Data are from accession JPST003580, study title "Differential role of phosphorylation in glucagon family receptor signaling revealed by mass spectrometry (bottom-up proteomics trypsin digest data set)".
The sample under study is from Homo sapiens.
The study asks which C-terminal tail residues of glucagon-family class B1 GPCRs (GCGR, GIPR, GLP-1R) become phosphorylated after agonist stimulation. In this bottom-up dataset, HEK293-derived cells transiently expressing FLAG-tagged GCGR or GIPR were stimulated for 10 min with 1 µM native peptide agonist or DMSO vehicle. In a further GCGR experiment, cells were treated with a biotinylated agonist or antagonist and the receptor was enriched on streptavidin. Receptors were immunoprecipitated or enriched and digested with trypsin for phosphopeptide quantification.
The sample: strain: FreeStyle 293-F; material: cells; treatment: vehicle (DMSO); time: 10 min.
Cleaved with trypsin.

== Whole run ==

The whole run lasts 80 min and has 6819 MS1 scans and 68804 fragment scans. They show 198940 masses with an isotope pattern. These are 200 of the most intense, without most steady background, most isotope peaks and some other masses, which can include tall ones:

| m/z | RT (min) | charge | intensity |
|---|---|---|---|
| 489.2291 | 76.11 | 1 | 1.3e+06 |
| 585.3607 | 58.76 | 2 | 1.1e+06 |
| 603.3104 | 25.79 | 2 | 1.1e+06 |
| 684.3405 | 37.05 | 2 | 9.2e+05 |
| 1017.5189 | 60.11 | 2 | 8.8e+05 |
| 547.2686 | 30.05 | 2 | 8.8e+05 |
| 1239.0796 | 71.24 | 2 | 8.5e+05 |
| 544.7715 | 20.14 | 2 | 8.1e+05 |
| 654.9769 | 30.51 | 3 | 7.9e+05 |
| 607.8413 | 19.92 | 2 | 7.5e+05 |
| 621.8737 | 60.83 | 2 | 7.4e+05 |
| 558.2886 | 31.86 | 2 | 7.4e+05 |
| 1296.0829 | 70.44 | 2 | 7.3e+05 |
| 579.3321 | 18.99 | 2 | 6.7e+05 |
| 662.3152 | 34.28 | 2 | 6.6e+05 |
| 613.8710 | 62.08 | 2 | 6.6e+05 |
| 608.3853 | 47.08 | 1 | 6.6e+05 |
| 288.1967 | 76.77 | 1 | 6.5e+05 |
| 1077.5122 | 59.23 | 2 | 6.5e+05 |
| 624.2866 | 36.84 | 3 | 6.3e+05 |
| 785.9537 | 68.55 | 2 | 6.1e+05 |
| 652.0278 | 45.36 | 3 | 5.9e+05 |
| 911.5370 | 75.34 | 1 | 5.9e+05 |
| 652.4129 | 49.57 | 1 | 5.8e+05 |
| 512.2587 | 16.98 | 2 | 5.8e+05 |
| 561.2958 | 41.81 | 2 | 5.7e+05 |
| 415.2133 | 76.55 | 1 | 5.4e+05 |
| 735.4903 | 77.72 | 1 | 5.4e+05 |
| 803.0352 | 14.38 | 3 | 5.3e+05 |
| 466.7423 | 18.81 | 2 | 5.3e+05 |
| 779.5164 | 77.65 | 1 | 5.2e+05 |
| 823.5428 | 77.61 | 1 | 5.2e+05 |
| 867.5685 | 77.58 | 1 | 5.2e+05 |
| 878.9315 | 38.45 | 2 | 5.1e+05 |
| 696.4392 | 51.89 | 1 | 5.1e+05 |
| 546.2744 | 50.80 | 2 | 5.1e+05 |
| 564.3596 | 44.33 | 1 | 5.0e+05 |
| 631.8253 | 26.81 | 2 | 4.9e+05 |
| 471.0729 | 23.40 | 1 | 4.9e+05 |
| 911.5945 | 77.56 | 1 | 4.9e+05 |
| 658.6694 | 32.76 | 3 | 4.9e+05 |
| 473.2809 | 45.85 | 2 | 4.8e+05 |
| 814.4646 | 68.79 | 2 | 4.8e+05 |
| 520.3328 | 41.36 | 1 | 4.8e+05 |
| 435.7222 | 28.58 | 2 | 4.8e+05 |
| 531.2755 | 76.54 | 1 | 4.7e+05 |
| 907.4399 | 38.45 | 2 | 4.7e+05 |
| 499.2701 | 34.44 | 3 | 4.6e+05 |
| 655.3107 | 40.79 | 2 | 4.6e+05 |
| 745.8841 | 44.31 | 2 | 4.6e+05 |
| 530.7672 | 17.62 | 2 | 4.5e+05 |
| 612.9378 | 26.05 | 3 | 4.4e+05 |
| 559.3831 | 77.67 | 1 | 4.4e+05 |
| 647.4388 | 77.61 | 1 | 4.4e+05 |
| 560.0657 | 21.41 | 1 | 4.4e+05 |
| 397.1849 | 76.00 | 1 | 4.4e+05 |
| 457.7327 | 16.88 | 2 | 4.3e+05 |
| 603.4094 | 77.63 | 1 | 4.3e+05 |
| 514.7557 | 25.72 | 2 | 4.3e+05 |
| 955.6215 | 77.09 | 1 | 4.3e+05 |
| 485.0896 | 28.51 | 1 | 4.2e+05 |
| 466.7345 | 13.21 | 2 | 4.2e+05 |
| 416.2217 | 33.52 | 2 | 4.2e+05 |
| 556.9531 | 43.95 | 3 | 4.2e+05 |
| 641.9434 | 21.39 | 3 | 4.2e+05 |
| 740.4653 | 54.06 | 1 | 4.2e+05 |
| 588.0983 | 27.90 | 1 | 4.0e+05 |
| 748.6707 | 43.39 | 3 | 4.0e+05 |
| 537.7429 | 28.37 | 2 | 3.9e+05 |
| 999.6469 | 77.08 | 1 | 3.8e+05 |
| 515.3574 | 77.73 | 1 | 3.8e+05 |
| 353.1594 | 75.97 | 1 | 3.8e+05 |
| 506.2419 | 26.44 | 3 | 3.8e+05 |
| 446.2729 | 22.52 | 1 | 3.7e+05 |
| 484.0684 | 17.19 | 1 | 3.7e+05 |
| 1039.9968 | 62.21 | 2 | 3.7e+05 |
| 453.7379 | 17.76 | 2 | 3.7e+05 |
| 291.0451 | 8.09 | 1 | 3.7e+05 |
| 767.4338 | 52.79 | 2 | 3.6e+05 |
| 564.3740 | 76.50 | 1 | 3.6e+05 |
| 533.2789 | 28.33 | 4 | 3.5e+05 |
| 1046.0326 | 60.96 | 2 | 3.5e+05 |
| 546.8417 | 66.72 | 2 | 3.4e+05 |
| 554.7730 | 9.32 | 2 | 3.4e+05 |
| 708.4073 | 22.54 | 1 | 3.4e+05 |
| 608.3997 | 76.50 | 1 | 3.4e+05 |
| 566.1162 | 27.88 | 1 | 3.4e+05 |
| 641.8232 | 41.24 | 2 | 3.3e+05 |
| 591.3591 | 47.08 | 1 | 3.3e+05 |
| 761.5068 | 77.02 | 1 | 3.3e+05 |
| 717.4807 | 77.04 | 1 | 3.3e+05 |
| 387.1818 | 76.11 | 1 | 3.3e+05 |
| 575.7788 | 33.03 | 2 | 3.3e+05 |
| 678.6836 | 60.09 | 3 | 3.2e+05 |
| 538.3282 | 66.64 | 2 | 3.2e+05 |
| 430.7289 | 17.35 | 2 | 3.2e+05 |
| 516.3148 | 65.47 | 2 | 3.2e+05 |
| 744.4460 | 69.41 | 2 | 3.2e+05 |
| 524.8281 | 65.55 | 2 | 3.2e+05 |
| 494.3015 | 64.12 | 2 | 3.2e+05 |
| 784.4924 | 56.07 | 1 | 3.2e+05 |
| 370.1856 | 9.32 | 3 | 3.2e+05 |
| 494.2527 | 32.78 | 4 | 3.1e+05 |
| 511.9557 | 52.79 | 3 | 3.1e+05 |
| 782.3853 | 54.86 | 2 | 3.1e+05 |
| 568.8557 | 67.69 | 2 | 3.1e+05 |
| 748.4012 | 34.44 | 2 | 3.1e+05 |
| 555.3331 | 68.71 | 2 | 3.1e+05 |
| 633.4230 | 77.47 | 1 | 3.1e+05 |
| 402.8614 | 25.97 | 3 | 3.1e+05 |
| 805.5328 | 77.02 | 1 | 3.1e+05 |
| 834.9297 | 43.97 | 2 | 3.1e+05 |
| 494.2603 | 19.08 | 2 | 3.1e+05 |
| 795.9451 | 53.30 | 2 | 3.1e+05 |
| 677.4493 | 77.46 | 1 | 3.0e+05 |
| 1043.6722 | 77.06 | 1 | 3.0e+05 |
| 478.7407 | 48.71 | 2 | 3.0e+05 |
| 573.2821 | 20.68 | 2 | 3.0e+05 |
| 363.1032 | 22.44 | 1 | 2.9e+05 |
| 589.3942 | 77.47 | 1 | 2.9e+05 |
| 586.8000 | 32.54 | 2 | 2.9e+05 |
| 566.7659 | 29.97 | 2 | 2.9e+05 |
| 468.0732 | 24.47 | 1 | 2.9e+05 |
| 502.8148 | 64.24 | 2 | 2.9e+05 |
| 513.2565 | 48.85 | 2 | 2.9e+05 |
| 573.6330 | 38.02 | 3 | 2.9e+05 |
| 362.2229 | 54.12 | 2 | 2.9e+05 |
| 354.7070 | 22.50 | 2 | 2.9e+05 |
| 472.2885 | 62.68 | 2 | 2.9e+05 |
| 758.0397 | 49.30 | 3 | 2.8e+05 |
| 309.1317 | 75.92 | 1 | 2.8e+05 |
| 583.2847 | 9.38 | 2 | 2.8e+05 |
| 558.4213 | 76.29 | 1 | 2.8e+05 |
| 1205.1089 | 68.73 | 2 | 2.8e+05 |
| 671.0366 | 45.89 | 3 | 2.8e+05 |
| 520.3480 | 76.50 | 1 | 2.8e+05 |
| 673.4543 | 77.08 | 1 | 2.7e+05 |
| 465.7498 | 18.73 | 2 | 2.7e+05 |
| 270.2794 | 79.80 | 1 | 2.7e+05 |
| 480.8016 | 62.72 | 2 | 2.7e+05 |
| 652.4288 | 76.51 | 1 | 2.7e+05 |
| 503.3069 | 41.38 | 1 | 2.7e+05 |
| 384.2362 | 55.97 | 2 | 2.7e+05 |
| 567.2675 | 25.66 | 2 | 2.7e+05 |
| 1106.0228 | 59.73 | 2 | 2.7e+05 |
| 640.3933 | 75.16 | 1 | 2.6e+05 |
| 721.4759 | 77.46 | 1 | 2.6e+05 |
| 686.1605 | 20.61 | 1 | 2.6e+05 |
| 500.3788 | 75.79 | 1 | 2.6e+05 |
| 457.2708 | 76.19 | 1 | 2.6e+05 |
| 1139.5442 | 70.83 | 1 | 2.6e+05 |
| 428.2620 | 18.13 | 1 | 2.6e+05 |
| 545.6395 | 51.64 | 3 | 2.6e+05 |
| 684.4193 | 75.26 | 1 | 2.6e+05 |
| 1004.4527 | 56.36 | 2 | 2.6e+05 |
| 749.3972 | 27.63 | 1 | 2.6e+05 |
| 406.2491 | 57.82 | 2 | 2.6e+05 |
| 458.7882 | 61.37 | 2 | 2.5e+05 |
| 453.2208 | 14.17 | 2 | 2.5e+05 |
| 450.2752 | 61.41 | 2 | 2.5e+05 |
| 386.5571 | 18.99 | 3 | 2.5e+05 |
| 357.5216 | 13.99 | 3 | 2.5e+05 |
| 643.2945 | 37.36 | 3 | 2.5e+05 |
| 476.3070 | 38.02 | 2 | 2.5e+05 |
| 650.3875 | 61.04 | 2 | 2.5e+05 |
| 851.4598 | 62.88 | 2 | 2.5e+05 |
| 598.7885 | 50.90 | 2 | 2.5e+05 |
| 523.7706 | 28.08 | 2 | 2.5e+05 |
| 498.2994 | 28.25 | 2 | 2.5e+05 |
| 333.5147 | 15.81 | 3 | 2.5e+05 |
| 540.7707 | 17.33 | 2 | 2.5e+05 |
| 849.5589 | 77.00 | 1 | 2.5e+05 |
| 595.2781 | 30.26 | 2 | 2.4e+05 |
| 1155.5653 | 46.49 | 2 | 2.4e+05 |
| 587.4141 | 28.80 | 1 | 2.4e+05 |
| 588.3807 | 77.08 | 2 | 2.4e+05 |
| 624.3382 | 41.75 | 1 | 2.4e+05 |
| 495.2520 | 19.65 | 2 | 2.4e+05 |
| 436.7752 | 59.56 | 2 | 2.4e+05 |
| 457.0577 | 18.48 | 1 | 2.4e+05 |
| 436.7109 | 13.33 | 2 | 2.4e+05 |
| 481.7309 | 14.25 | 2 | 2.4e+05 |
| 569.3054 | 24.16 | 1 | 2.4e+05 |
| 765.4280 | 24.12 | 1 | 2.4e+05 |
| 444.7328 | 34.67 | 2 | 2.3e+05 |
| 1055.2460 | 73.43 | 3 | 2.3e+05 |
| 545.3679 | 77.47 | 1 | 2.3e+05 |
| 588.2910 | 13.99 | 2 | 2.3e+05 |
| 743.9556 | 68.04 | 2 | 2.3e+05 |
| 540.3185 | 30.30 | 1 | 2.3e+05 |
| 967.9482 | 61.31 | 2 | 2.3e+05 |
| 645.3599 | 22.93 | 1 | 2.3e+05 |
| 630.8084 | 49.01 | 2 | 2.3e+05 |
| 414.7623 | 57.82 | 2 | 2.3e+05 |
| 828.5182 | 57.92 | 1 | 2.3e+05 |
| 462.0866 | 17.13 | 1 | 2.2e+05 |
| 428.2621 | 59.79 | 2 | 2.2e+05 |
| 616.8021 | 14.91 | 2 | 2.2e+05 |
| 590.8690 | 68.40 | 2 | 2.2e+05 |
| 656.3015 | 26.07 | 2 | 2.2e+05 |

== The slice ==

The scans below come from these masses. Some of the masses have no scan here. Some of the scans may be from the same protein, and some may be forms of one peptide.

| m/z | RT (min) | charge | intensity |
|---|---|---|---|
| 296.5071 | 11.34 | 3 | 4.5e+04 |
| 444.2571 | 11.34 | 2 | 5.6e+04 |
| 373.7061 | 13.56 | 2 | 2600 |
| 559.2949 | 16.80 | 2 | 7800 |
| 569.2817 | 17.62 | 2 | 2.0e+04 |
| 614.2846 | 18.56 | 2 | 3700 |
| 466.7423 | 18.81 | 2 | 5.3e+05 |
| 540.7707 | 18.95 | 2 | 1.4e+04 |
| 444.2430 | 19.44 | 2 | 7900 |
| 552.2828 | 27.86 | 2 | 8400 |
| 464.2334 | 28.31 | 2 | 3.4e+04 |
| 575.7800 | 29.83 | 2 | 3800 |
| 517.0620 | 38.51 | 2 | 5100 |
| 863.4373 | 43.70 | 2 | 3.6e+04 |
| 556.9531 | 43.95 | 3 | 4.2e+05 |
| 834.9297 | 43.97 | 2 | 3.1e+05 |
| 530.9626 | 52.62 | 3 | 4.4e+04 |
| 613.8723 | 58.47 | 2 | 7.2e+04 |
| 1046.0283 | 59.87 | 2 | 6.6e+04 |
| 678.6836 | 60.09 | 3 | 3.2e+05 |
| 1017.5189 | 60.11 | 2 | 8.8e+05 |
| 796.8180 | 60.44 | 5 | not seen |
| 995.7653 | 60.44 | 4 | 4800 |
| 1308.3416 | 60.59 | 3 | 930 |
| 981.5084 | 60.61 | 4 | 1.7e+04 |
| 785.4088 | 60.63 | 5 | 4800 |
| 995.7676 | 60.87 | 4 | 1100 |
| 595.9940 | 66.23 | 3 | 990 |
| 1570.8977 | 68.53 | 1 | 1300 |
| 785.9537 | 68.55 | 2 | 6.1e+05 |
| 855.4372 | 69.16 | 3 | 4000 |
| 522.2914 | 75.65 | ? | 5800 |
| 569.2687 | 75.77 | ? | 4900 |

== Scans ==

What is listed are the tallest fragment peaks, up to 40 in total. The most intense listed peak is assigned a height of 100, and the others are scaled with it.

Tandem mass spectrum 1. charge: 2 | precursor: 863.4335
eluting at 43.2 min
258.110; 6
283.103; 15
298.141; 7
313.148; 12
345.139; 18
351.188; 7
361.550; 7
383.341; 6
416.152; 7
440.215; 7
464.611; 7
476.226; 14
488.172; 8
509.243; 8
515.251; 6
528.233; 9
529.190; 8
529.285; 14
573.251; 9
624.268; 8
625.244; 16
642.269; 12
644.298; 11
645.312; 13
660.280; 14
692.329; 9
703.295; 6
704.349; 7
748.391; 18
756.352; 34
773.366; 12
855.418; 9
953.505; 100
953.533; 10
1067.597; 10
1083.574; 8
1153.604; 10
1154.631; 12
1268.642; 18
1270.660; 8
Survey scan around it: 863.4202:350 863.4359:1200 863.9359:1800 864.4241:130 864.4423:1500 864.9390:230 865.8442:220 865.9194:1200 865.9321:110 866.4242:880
Rank 1: ETNLDSLPLVDTH[+57.0215]SK
Assignment confidence: 0.60
Alternatives: ETNLDSLPLVD[+57.0215]THSK (0.15)
Protein: Vimentin (VIM, P08670), if the peptide is right
Assignments, taking the likeliest candidate: 345.14 is b3+ | 440.22 is b4-H2O+ | 573.25 is b5+ | 642.27 is b6-H2O+ | 644.30 is y5+ | 660.28 is b6+ | 748.39 is y13++ | 773.37 is b7+ | 953.51 is y8+ | 1153.60 is y10+ | 1268.64 is y11+

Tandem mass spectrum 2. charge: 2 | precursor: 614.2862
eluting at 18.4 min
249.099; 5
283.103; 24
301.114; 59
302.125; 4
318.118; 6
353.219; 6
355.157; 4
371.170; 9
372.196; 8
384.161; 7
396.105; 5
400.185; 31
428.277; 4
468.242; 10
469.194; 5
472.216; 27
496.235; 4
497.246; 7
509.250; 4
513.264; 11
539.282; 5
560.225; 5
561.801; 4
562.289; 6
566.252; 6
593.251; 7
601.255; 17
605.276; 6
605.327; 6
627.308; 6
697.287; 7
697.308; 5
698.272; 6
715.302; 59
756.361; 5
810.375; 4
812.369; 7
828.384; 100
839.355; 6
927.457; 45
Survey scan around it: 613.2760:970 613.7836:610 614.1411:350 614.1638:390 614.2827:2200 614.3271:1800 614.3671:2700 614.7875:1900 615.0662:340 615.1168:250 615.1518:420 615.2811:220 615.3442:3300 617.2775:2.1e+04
Rank 1: DGQVINETSQH
Assignment confidence: 0.99
Protein: Vimentin (VIM, P08670)
Assignments: 283.10 is b3-H2O+ | 301.11 is b3+ | 371.17 is y3+ | 400.19 is b4+ | 472.22 is y4+ | 496.24 is b5-NH3+ | 513.26 is b5+ | 601.26 is y5+ | 605.28 is prec-H2O++ | 627.31 is b6+ | 697.29 is y6-H2O+ | 698.27 is y6-NH3+ | 715.30 is y6+ | 756.36 is b7+ | 810.38 is y7-H2O+ | 828.38 is y7+ | 927.46 is y8+

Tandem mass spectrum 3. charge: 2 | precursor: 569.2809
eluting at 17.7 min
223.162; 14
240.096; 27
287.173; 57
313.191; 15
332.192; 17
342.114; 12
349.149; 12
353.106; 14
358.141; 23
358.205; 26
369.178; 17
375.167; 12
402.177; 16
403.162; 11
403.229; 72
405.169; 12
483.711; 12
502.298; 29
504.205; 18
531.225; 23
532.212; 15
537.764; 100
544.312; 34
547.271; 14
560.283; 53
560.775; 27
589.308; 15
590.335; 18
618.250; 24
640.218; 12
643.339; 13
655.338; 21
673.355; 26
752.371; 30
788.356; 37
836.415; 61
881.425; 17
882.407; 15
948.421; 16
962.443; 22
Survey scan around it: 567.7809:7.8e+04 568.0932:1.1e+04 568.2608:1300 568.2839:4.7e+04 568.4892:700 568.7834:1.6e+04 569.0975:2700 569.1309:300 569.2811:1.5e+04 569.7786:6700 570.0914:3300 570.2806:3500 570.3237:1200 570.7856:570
Rank 1: QQYESVAAKN
Assignment confidence: 0.90
Protein: Vimentin (VIM, P08670)
Assignments: 240.10 is b2-NH3+ | 332.19 is y3+ | 402.18 is b3-H2O+ | 403.16 is b3-NH3+ | 403.23 is y4+ | 502.30 is y5+ | 531.23 is b4-H2O+ | 532.21 is b4-NH3+ | 560.28 is prec-H2O++ | 560.78 is prec-NH3++ | 618.25 is b5-H2O+ | 788.36 is b7-H2O+ | 881.43 is y8+

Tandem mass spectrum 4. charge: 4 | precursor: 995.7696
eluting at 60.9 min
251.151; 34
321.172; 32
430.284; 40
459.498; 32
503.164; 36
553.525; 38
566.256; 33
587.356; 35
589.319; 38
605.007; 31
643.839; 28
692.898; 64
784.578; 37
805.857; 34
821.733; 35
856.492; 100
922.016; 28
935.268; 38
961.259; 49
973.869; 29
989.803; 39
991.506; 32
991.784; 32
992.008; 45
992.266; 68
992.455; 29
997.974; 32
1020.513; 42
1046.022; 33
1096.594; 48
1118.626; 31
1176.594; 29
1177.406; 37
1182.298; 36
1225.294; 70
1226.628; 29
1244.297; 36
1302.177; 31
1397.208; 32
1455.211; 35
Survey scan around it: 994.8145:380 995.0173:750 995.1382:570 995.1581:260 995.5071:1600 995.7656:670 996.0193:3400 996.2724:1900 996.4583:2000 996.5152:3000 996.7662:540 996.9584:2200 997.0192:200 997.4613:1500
Rank 1: [+57.0215]-LHEEEIQELQAQIQEQHVQIDVDVSKPDLTAALR
Assignment confidence: 0.10
Alternatives: LHE[+57.0215]EEIQELQAQIQEQHVQIDVDVSKPDLTAALR (0.05); LHEE[+57.0215]EIQELQAQIQEQHVQIDVDVSKPDLTAALR (0.05)
Protein: Vimentin (VIM, P08670), if the peptide is right
Assignments, taking the likeliest candidate: 430.28 is y4+ | 566.26 is b4+ | 692.90 is y13++ | 856.49 is y8+ | 991.51 is prec-NH3++++ | 1302.18 is y23++ | 1455.21 is b24++

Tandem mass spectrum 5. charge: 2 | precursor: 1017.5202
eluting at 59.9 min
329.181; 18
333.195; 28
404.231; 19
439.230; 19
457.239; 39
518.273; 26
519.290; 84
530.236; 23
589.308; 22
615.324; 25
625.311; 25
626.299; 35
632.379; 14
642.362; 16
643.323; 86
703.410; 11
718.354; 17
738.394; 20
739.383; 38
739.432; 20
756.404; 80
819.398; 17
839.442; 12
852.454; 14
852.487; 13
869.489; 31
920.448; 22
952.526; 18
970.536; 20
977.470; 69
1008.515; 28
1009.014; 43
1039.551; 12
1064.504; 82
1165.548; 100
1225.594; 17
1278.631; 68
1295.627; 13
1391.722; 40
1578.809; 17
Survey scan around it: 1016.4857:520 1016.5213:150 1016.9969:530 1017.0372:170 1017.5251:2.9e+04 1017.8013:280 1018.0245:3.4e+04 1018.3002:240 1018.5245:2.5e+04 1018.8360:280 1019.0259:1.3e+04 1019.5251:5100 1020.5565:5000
Rank 1: INTQWLLTSGTTEANAWK
Assignment confidence: 0.99
Protein: Streptavidin (P22629, Streptomyces avidinii), a common contaminant
Assignments: 329.18 is b3+ | 333.20 is y2+ | 404.23 is y3+ | 439.23 is b4-H2O+ | 457.24 is b4+ | 518.27 is y4+ | 530.24 is internal-NTQW | 589.31 is y5+ | 615.32 is a5+ | 625.31 is b5-H2O+ | 626.30 is b5-NH3+ | 643.32 is b5+ | 718.35 is y6+ | 738.39 is b6-H2O+ | 739.38 is b6-NH3+ | 756.40 is b6+ | 819.40 is y7+ | 852.45 is b7-NH3+ | 869.49 is b7+ | 920.45 is y8+ | 952.53 is b8-H2O+ | 970.54 is b8+ | 977.47 is y9+ | 1008.52 is prec-H2O++ | 1009.01 is prec-NH3++ | 1039.55 is b9-H2O+ | 1064.50 is y10+ | 1165.55 is y11+ | 1278.63 is y12+ | 1391.72 is y13+
Likely also present: IIGLDQVAGM[+15.9949]SETALPGAFK (2+, m/z 1017.53): 519.29 is y5+ | 632.38 is y6+ | 703.41 is y7+ | 739.43 is b7+ | 1295.63 is y13+

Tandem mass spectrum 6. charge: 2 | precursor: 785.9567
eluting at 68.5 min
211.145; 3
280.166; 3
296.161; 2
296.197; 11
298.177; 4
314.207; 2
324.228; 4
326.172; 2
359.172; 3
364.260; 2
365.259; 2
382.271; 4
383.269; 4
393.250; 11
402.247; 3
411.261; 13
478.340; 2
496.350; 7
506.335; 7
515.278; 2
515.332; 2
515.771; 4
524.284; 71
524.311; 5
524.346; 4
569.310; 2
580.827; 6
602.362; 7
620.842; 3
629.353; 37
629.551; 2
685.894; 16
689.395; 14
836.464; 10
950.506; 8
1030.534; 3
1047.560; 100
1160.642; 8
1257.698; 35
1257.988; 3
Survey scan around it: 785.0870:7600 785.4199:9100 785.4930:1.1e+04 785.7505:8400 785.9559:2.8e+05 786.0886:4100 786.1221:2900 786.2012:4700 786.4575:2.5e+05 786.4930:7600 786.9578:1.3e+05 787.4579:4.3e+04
Rank 1: ISLPLPNFSSLNLR
Assignment confidence: 0.99
Protein: Vimentin (VIM, P08670)
Assignments: 211.15 is internal-LP | 280.17 is internal-SLP-H2O | 296.20 is b3-H2O+ | 298.18 is internal-SLP | 314.21 is b3+ | 324.23 is internal-LPL | 359.17 is internal-PNF | 383.27 is a4+ | 393.25 is b4-H2O+ | 402.25 is y3+ | 411.26 is b4+ | 496.35 is a5+ | 506.34 is b5-H2O+ | 515.28 is y9-H2O++ | 515.33 is y4+ | 515.77 is y9-NH3++ | 524.28 is y9++ | 524.35 is b5+ | 569.31 is internal-PLPNF | 580.83 is y10++ | 602.36 is y5+ | 620.84 is y11-NH3++ | 629.35 is y11++ | 685.89 is y12++ | 689.40 is y6+ | 836.46 is y7+ | 950.51 is y8+ | 1030.53 is y9-NH3+ | 1047.56 is y9+ | 1160.64 is y10+ | 1257.70 is y11+

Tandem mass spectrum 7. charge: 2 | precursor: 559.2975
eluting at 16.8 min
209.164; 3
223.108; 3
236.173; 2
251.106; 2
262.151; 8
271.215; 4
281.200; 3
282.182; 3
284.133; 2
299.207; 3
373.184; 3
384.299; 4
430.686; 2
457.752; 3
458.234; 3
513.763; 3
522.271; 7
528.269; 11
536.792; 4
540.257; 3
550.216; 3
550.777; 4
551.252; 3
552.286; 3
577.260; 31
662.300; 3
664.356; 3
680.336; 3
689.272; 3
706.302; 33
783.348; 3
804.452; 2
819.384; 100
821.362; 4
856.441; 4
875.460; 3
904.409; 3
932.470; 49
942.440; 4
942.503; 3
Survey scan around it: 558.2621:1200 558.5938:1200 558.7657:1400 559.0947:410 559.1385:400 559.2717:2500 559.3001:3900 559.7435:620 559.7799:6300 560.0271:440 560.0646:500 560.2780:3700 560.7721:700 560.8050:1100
Rank 1: [+57.0215]-KLLEGEESR
Assignment confidence: 0.85
Protein: Vimentin (VIM, P08670) (or a close relative)
Assignments: 262.15 is y2+ | 271.22 is a2+ | 281.20 is b2-H2O+ | 282.18 is b2-NH3+ | 299.21 is b2+ | 373.18 is y3-H2O+ | 384.30 is a3+ | 577.26 is y5+ | 689.27 is y6-NH3+ | 706.30 is y6+ | 819.38 is y7+ | 856.44 is b7+ | 932.47 is y8+

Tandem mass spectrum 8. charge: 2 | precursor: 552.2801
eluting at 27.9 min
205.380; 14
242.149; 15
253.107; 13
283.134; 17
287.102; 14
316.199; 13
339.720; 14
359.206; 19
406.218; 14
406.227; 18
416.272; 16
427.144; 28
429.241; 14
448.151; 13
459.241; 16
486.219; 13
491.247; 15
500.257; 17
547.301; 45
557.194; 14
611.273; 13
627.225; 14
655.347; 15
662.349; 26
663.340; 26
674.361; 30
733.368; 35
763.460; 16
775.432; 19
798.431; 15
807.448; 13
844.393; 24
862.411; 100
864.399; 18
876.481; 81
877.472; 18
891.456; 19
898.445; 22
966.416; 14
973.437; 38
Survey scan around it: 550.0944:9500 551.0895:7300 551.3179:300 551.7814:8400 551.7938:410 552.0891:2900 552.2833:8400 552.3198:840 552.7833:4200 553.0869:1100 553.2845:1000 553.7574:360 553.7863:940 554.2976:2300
Rank 1: LQEE[+57.0215]MLQR
Assignment confidence: 0.40
Protein: Vimentin (VIM, P08670), if the peptide is right
Assignments: 242.15 is b2+ | 547.30 is y4+ | 733.37 is y5+ | 844.39 is y6-H2O+ | 862.41 is y6+ | 973.44 is y7-NH3+

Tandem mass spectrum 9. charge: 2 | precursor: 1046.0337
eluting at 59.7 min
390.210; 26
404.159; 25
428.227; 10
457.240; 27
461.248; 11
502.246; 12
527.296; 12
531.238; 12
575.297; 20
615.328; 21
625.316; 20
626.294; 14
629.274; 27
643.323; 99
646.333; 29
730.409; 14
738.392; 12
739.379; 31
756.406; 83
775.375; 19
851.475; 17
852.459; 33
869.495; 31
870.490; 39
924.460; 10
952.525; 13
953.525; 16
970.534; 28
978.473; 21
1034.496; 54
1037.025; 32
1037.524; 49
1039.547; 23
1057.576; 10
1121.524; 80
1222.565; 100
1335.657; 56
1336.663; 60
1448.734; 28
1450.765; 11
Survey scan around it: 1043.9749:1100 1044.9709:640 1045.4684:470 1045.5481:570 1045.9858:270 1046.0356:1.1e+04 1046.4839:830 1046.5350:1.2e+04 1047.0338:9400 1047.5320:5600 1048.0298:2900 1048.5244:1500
Rank 1: no confident match

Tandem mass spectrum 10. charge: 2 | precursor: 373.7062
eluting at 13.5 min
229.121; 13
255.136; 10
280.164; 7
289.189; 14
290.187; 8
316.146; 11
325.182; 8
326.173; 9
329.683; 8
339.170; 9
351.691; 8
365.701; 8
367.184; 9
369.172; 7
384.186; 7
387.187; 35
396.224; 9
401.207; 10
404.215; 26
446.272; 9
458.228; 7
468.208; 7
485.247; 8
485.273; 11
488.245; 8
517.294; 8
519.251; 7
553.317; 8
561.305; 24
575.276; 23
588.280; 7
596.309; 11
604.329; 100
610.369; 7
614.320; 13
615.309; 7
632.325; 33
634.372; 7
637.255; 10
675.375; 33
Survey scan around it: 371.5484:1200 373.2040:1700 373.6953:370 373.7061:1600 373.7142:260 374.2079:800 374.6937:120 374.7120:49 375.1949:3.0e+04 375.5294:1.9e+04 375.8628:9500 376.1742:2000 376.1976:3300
Rank 1: AASIDAAK
Assignment confidence: 0.99
Protein: Streptavidin (P22629, Streptomyces avidinii), a common contaminant
Assignments: 229.12 is internal-ID | 289.19 is y3+ | 325.18 is b4-H2O+ | 387.19 is y4-NH3+ | 404.22 is y4+ | 458.23 is b5+ | 517.29 is y5+ | 604.33 is y6+ | 675.38 is y7+

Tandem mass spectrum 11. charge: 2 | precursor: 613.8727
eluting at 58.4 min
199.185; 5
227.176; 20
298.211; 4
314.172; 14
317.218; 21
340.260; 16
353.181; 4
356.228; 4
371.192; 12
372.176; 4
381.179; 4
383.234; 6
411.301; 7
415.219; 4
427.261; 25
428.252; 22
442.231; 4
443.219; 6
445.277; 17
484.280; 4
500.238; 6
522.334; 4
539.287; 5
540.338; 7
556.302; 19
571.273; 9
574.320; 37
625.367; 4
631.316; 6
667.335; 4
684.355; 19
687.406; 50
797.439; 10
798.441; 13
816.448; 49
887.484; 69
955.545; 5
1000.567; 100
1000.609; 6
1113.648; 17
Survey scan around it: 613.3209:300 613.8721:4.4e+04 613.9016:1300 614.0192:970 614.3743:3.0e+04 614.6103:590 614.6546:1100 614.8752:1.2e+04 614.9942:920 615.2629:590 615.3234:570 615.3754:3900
Rank 1: unassigned

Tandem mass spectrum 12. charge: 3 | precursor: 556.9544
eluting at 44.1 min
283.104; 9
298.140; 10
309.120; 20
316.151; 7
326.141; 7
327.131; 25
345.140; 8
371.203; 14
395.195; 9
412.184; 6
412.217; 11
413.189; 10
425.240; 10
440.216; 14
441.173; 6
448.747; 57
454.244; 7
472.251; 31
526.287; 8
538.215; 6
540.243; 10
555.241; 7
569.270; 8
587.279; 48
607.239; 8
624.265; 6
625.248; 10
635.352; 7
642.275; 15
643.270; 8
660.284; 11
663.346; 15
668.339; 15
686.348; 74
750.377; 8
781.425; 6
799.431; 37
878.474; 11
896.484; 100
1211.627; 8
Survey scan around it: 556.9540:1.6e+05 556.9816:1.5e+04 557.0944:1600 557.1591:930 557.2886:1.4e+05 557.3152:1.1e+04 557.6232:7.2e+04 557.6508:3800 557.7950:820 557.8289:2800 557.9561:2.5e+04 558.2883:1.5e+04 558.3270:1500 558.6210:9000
Rank 1: ETNLDSLPLVDTHSK
Assignment confidence: 0.99
Protein: Vimentin (VIM, P08670)
Assignments: 298.14 is internal-LDS-H2O | 316.15 is internal-LDS | 327.13 is b3-H2O+ | 345.14 is b3+ | 371.20 is y3+ | 425.24 is internal-PLVD | 440.22 is b4-H2O+ | 441.17 is internal-DTHS | 448.75 is y8++ | 454.24 is y4-H2O+ | 472.25 is y4+ | 526.29 is internal-PLVDT | 555.24 is b5-H2O+ | 569.27 is y5-H2O+ | 587.28 is y5+ | 642.28 is b6-H2O+ | 660.28 is b6+ | 663.35 is internal-PLVDTH | 668.34 is y6-H2O+ | 686.35 is y6+ | 781.43 is y7-H2O+ | 799.43 is y7+ | 878.47 is y8-H2O+ | 896.48 is y8+ | 1211.63 is y11+

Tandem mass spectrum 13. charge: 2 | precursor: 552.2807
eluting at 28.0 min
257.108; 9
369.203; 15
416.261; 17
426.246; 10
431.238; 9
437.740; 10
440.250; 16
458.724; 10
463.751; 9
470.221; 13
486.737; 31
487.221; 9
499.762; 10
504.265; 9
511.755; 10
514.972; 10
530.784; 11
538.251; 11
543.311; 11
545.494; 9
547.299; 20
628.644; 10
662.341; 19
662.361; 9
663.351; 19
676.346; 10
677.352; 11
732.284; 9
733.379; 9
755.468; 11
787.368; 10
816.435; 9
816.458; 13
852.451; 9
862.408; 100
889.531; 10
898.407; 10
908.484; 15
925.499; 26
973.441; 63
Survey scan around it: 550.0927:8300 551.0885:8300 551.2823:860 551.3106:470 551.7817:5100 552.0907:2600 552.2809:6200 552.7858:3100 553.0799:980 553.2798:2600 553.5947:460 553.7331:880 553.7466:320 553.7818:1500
Rank 1: LQE[+57.0215]EMLQR
Assignment confidence: 0.55
Alternatives: LQEE[+57.0215]MLQR (0.15)
Protein: Vimentin (VIM, P08670), if the peptide is right
Assignments, taking the likeliest candidate: 416.26 is y3+ | 486.74 is y7-H2O++ | 487.22 is y7-NH3++ | 547.30 is y4+ | 676.35 is y5+ | 862.41 is y6+ | 973.44 is y7-NH3+

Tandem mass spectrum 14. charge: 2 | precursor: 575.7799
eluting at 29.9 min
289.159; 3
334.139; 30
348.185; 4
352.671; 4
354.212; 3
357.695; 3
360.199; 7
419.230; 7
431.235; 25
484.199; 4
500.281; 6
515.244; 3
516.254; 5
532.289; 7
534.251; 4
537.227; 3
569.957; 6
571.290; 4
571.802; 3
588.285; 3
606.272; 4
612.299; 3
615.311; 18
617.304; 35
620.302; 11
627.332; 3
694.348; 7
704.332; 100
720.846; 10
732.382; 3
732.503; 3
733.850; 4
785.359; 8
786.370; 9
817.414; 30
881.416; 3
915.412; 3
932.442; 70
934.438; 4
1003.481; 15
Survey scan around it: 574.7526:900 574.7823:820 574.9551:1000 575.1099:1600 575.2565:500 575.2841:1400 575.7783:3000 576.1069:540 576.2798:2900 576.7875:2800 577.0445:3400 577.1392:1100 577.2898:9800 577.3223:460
Rank 1: FADLSE[+57.0215]AANR
Assignment confidence: 0.90
Protein: Vimentin (VIM, P08670)
Assignments: 289.16 is y2+ | 334.14 is b3+ | 352.67 is y6++ | 360.20 is y3+ | 431.24 is y4+ | 534.25 is b5+ | 617.30 is y5+ | 704.33 is y6+ | 817.41 is y7+ | 915.41 is y8-NH3+ | 932.44 is y8+ | 1003.48 is y9+

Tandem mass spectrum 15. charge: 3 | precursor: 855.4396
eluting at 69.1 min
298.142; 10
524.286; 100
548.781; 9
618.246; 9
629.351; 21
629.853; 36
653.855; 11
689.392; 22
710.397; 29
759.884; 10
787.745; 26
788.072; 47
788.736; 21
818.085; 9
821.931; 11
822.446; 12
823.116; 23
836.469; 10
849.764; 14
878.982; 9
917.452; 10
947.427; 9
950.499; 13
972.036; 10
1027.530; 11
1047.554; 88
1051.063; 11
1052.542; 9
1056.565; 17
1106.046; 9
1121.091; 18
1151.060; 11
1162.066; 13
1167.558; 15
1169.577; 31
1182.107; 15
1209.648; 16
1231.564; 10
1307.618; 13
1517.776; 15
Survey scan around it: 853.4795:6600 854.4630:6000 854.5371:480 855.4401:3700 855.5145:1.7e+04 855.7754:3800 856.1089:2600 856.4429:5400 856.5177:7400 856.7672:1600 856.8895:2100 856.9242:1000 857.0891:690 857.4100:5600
Compared with scan 6, this peptide measures about 993.40 Da heavier. Recurring here: that scan's y6+, y7+, y8+, y9+, y9++ and y11++. Moved by the same mass: that scan's b3+ to 1307.62 (b11+ here), b5+ to 1517.78 (b13+ here).
Rank 1: LLEGEESRIS[+79.9663]LPLPNFSSLNLR
Assignment confidence: 0.50
Alternatives: LLEGEES[+79.9663]RISLPLPNFSSLNLR (0.15)
Protein: Vimentin (VIM, P08670), if the peptide is right
Assignments, taking the likeliest candidate: 524.29 is y9++ | 548.78 is b10-H3PO4++ | 629.35 is y11++ | 653.86 is b12-H3PO4++ | 689.39 is y6+ | 710.40 is b13-H3PO4++ | 836.47 is y7+ | 849.76 is prec-NH3+++ | 950.50 is y8+ | 1027.53 is b9+ | 1047.55 is y9+ | 1169.58 is y20++ | 1209.65 is b11-H3PO4+ | 1307.62 is b11+ | 1517.78 is b13+

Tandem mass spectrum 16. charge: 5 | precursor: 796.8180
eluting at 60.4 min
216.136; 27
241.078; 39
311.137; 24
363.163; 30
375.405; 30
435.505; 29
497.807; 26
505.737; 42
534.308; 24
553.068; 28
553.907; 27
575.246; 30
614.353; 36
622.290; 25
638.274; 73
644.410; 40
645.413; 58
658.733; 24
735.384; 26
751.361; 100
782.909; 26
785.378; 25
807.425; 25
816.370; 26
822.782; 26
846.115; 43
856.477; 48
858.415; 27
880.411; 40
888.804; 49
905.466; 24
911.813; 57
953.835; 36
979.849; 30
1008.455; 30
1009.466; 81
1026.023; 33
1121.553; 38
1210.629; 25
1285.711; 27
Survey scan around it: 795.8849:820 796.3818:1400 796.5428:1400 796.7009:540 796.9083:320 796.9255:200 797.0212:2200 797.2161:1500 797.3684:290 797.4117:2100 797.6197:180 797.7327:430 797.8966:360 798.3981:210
Rank 1: LHEEEIQELQAQIQEQH[+57.0215]VQIDVDVSKPDLTAALR
Assignment confidence: 0.25
Alternatives: LHEEEIQELQAQIQEQHVQID[+57.0215]VDVSKPDLTAALR (0.05); LHEEEIQELQAQIQE[+57.0215]QHVQIDVDVSKPDLTAALR (0.05)
Protein: Vimentin (VIM, P08670), if the peptide is right
Assignments, taking the likeliest candidate: 638.27 is b5+ | 644.41 is y6+ | 751.36 is b6+ | 856.48 is y8+ | 953.84 is y25+++ | 1008.46 is b8+ | 1121.55 is b9+ | 1285.71 is y12+

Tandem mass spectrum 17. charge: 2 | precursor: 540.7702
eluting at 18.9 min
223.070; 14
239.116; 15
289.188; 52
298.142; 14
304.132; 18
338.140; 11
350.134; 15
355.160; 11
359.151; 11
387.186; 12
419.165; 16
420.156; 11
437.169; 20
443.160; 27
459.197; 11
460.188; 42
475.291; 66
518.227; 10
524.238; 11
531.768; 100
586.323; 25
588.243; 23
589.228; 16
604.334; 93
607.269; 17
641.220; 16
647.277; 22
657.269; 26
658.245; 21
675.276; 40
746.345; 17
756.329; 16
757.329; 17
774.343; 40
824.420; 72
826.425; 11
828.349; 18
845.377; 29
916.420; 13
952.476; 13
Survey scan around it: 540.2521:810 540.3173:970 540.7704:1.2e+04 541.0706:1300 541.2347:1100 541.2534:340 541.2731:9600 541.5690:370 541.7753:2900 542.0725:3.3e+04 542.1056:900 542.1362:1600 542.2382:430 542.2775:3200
Rank 1: not identified

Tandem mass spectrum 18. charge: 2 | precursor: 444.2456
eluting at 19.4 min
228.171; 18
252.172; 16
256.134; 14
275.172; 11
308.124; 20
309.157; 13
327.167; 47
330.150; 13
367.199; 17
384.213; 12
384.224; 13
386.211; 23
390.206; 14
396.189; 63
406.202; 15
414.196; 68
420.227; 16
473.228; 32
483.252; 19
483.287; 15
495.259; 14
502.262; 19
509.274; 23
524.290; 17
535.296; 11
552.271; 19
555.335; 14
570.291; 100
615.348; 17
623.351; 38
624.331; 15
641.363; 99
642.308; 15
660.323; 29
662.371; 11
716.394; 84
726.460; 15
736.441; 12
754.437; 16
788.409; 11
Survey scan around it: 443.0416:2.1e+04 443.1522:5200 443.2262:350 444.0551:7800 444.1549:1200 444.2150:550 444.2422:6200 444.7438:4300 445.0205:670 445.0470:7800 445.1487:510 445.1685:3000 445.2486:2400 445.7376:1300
Rank 1: VKPSAASID
Assignment confidence: 0.99
Protein: Streptavidin (P22629, Streptomyces avidinii), a common contaminant
Assignments: 228.17 is b2+ | 327.17 is internal-PSAA | 384.22 is internal-KPSA | 414.20 is internal-PSAAS | 483.29 is b5+ | 623.35 is b7-H2O+ | 624.33 is b7-NH3+ | 641.36 is b7+ | 642.31 is y7-H2O+ | 660.32 is y7+ | 736.44 is b8-H2O+ | 754.44 is b8+ | 788.41 is y8+

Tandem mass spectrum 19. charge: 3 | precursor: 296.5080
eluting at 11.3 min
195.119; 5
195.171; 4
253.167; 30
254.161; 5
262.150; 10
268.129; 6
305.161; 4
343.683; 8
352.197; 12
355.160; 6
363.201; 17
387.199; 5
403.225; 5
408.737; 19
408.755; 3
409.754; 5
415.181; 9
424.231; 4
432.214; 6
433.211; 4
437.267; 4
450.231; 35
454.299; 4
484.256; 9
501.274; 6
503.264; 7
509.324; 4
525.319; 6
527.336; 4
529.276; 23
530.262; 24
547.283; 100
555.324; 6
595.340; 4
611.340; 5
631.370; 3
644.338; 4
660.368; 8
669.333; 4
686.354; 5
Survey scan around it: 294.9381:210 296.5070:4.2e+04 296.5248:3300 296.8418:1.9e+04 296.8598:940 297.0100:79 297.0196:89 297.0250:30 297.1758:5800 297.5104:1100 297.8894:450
Rank 1: ALRPSTSR
Assignment confidence: 0.99
Protein: Vimentin (VIM, P08670)
Assignments: 254.16 is internal-RP | 262.15 is y2+ | 343.68 is y6-NH3++ | 352.20 is y6++ | 363.20 is y3+ | 408.74 is y7++ | 432.21 is y4-H2O+ | 433.21 is y4-NH3+ | 450.23 is y4+ | 525.32 is b5+ | 529.28 is y5-H2O+ | 530.26 is y5-NH3+ | 547.28 is y5+ | 686.35 is y6-NH3+

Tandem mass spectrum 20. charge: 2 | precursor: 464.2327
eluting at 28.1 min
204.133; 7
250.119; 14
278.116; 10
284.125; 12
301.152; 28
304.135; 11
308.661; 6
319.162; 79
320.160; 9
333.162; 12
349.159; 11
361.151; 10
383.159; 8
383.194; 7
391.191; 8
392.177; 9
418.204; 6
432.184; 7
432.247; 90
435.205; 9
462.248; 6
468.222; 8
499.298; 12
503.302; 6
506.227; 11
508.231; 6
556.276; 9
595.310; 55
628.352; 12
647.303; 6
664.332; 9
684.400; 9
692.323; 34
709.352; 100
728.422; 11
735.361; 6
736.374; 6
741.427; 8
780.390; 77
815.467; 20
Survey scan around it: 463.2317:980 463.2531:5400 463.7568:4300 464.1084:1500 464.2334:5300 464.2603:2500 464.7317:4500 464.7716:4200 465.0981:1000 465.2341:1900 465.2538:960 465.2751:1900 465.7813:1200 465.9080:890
Rank 1: FANYID[+57.0215]K
Assignment confidence: 0.65
Alternatives: FANYIDK[+57.0215] (0.10)
Protein: Vimentin (VIM, P08670), if the peptide is right
Assignments, taking the likeliest candidate: 250.12 is internal-NY-CO | 278.12 is internal-NY | 301.15 is y2-H2O+ | 319.16 is y2+ | 432.25 is y3+ | 595.31 is y4+ | 692.32 is y5-NH3+ | 709.35 is y5+ | 780.39 is y6+

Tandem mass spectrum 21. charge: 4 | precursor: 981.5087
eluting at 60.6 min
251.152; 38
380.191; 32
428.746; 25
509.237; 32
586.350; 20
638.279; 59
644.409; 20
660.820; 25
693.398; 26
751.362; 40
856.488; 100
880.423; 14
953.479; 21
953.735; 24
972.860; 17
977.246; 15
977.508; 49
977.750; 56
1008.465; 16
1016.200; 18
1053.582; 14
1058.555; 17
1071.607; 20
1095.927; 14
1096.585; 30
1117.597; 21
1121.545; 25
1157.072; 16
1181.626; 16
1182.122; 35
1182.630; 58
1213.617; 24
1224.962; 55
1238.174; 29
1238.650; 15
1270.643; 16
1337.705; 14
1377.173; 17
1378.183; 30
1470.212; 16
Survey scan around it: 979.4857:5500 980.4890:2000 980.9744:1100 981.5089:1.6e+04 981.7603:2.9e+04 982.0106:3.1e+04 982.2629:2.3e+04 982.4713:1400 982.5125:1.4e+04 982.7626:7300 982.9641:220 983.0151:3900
Rank 1: LHEEEIQELQAQIQEQHVQIDVDVSKPDLTAALR
Assignment confidence: 0.99
Protein: Vimentin (VIM, P08670)
Assignments: 251.15 is b2+ | 380.19 is b3+ | 428.75 is y8++ | 509.24 is b4+ | 638.28 is b5+ | 644.41 is y6+ | 660.82 is b11++ | 751.36 is b6+ | 856.49 is y8+ | 977.25 is prec-NH3++++ | 1008.47 is b8+ | 1071.61 is y10+ | 1095.93 is y29+++ | 1117.60 is y20++ | 1121.55 is b9+ | 1181.63 is y21++ | 1182.12 is y21++ M+1 | 1182.63 is y21++ M+2 | 1224.96 is y32+++ | 1238.17 is y22++ | 1270.64 is y33+++ | 1337.71 is y24++ | 1377.17 is b23++ | 1470.21 is b25++

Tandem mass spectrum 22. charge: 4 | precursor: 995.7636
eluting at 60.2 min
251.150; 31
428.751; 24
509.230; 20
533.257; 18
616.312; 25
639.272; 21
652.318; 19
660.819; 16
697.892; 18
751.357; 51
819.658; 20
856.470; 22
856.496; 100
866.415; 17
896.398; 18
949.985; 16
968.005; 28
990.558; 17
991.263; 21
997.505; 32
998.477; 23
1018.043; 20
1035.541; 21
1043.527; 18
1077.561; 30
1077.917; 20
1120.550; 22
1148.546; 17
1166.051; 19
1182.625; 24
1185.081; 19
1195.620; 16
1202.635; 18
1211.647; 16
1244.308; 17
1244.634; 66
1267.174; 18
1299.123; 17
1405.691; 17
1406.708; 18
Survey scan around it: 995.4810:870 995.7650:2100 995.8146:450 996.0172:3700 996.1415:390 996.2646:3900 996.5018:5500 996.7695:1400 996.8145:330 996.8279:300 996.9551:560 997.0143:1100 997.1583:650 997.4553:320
Rank 1: LHEEEIQELQAQIQEQH[+57.0215]VQIDVDVSKPDLTAALR
Assignment confidence: 0.25
Alternatives: LHEEEIQELQAQIQE[+57.0215]QHVQIDVDVSKPDLTAALR (0.05)
Protein: Vimentin (VIM, P08670), if the peptide is right
Assignments, taking the likeliest candidate: 251.15 is b2+ | 428.75 is y8++ | 509.23 is b4+ | 616.31 is b10-H2O++ | 652.32 is b11-NH3++ | 660.82 is b11++ | 751.36 is b6+ | 856.50 is y8+ | 991.26 is prec-H2O++++ | 1120.55 is b18++ | 1405.69 is b23++

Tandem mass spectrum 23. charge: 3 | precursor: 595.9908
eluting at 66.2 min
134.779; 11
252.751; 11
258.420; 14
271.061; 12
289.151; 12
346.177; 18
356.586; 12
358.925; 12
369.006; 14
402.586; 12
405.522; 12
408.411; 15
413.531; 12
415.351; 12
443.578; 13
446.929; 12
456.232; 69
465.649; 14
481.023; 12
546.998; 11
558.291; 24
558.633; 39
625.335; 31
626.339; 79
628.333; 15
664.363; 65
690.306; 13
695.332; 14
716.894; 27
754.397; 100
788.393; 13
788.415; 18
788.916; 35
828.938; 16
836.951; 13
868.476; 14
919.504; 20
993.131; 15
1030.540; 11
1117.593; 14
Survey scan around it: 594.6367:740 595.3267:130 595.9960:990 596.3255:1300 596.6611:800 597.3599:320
Rank 1: LPFTPLSYIQGLSH[+57.0215]R
Assignment confidence: 0.70
Protein: Calcium load-activated calcium channel (TMCO1, Q9UM00), if the peptide is right
Assignments: 346.18 is internal-PFT | 456.23 is y3+ | 626.34 is y5+ | 664.36 is y11++ | 754.40 is y6+ | 788.42 is y13++ | 836.95 is y14++ | 919.50 is b8+ | 1030.54 is y8+ | 1117.59 is y9+

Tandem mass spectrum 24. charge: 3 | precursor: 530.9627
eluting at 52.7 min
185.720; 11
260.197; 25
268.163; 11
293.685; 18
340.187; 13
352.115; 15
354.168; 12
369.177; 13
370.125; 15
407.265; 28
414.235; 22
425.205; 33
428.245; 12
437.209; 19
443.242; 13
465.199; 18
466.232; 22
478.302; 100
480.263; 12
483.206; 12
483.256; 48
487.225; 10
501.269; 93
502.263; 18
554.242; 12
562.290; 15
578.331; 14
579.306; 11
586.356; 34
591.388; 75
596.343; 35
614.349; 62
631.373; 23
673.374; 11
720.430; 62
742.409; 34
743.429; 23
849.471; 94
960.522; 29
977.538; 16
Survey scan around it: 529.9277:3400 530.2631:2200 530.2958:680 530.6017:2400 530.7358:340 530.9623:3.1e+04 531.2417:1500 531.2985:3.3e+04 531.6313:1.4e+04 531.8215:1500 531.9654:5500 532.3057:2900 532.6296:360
Rank 1: [+57.0215]-KVESLQEEIAFLK
Assignment confidence: 0.75
Protein: Vimentin (VIM, P08670), if the peptide is right
Assignments: 260.20 is y2+ | 268.16 is b2-NH3+ | 407.27 is y3+ | 414.24 is b3+ | 478.30 is y4+ | 480.26 is y8-H2O++ | 483.26 is b4-H2O+ | 501.27 is b4+ | 586.36 is a5+ | 591.39 is y5+ | 596.34 is b5-H2O+ | 614.35 is b5+ | 720.43 is y6+ | 742.41 is b6+ | 849.47 is y7+ | 977.54 is y8+

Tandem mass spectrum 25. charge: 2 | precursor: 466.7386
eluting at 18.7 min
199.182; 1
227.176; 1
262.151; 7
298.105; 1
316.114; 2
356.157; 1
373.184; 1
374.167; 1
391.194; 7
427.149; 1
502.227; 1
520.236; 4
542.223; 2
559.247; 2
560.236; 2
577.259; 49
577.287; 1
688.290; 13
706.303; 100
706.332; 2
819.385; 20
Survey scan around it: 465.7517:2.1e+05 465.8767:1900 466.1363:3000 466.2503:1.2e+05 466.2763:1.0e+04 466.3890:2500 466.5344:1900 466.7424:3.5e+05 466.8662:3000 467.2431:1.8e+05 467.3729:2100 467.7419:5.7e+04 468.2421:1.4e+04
Against scan 7, this peptide measures about 185.12 Da lighter. The peaks in common include scan 7's y2+, y5+, y6+ and y7+.
Rank 1: LLEGEESR
Assignment confidence: 0.99
Protein: Vimentin (VIM, P08670) (or a close relative)
Assignments: 199.18 is a2+ | 227.18 is b2+ | 262.15 is y2+ | 298.11 is internal-EGE-H2O | 316.11 is internal-EGE | 373.18 is y3-H2O+ | 374.17 is y3-NH3+ | 391.19 is y3+ | 502.23 is y4-H2O+ | 520.24 is y4+ | 559.25 is y5-H2O+ | 560.24 is y5-NH3+ | 577.26 is y5+ | 688.29 is y6-H2O+ | 706.30 is y6+ | 819.39 is y7+

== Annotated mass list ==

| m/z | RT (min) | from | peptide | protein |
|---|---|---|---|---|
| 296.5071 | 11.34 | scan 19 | ALRPSTSR | VIM |
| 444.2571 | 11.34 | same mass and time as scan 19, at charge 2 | ALRPSTSR | VIM |
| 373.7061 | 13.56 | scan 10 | AASIDAAK | Streptavidin (P22629) of Streptomyces avidinii, a contaminant |
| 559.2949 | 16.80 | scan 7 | [+57.0215]-KLLEGEESR | VIM (or a close relative) |
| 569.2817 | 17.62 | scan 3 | QQYESVAAKN | VIM |
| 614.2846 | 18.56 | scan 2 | DGQVINETSQH | VIM |
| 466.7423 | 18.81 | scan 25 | LLEGEESR | VIM (or a close relative) |
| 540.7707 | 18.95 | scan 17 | unknown | - |
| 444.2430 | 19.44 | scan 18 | VKPSAASID | Streptavidin (P22629) of Streptomyces avidinii, a contaminant |
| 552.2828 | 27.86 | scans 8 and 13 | LQE[+57.0215]EMLQR (uncertain) | VIM, if the peptide is right |
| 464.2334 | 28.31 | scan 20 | FANYID[+57.0215]K (uncertain) | VIM, if the peptide is right |
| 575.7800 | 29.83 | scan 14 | FADLSE[+57.0215]AANR | VIM |
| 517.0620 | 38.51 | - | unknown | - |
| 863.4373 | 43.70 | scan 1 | ETNLDSLPLVDTH[+57.0215]SK (uncertain) | VIM, if the peptide is right |
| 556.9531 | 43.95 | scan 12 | ETNLDSLPLVDTHSK | VIM |
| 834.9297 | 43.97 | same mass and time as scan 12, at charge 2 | ETNLDSLPLVDTHSK | VIM |
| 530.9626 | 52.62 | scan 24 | [+57.0215]-KVESLQEEIAFLK (uncertain) | VIM, if the peptide is right |
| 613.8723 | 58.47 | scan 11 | unknown | - |
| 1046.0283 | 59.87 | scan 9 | unknown | - |
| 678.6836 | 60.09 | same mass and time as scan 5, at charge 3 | INTQWLLTSGTTEANAWK | Streptavidin (P22629) of Streptomyces avidinii, a contaminant |
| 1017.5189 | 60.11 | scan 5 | INTQWLLTSGTTEANAWK | Streptavidin (P22629) of Streptomyces avidinii, a contaminant |
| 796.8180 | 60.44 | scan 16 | LHEEEIQELQAQIQEQH[+57.0215]VQIDVDVSKPDLTAALR (only a guess) | VIM, if the peptide is right |
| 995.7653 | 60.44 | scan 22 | LHEEEIQELQAQIQEQH[+57.0215]VQIDVDVSKPDLTAALR (only a guess) | VIM, if the peptide is right |
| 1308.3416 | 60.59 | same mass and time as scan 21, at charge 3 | LHEEEIQELQAQIQEQHVQIDVDVSKPDLTAALR | VIM |
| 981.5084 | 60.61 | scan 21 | LHEEEIQELQAQIQEQHVQIDVDVSKPDLTAALR | VIM |
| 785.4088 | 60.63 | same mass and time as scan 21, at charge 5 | LHEEEIQELQAQIQEQHVQIDVDVSKPDLTAALR | VIM |
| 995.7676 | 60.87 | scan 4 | [+57.0215]-LHEEEIQELQAQIQEQHVQIDVDVSKPDLTAALR (only a guess) | VIM, if the peptide is right |
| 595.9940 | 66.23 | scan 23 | LPFTPLSYIQGLSH[+57.0215]R (uncertain) | TMCO1, if the peptide is right |
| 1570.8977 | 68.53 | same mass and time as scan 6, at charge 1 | ISLPLPNFSSLNLR | VIM |
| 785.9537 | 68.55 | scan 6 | ISLPLPNFSSLNLR | VIM |
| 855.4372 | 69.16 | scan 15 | LLEGEESRIS[+79.9663]LPLPNFSSLNLR (uncertain) | VIM, if the peptide is right |
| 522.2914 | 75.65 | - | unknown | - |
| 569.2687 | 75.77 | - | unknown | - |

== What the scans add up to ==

- Scans 2, 3, 6, 7, 12, 14, 19, 21 and 25: 9 peptides of Vimentin (VIM, P08670). These scans cover residues 43-50, 237-270, 274-283, 295-304, 402-439 and 451-461 of its 466 residues. 2 of the peptides could also come from a close relative. Scans 1, 4, 8, 13, 15, 16, 20, 22 and 24 may belong here too.
- Scans 5, 10 and 18: 3 peptides of Streptavidin (P22629, Streptomyces avidinii), a common contaminant. These scans cover residues 128-145 and 157-168 of its 183 residues.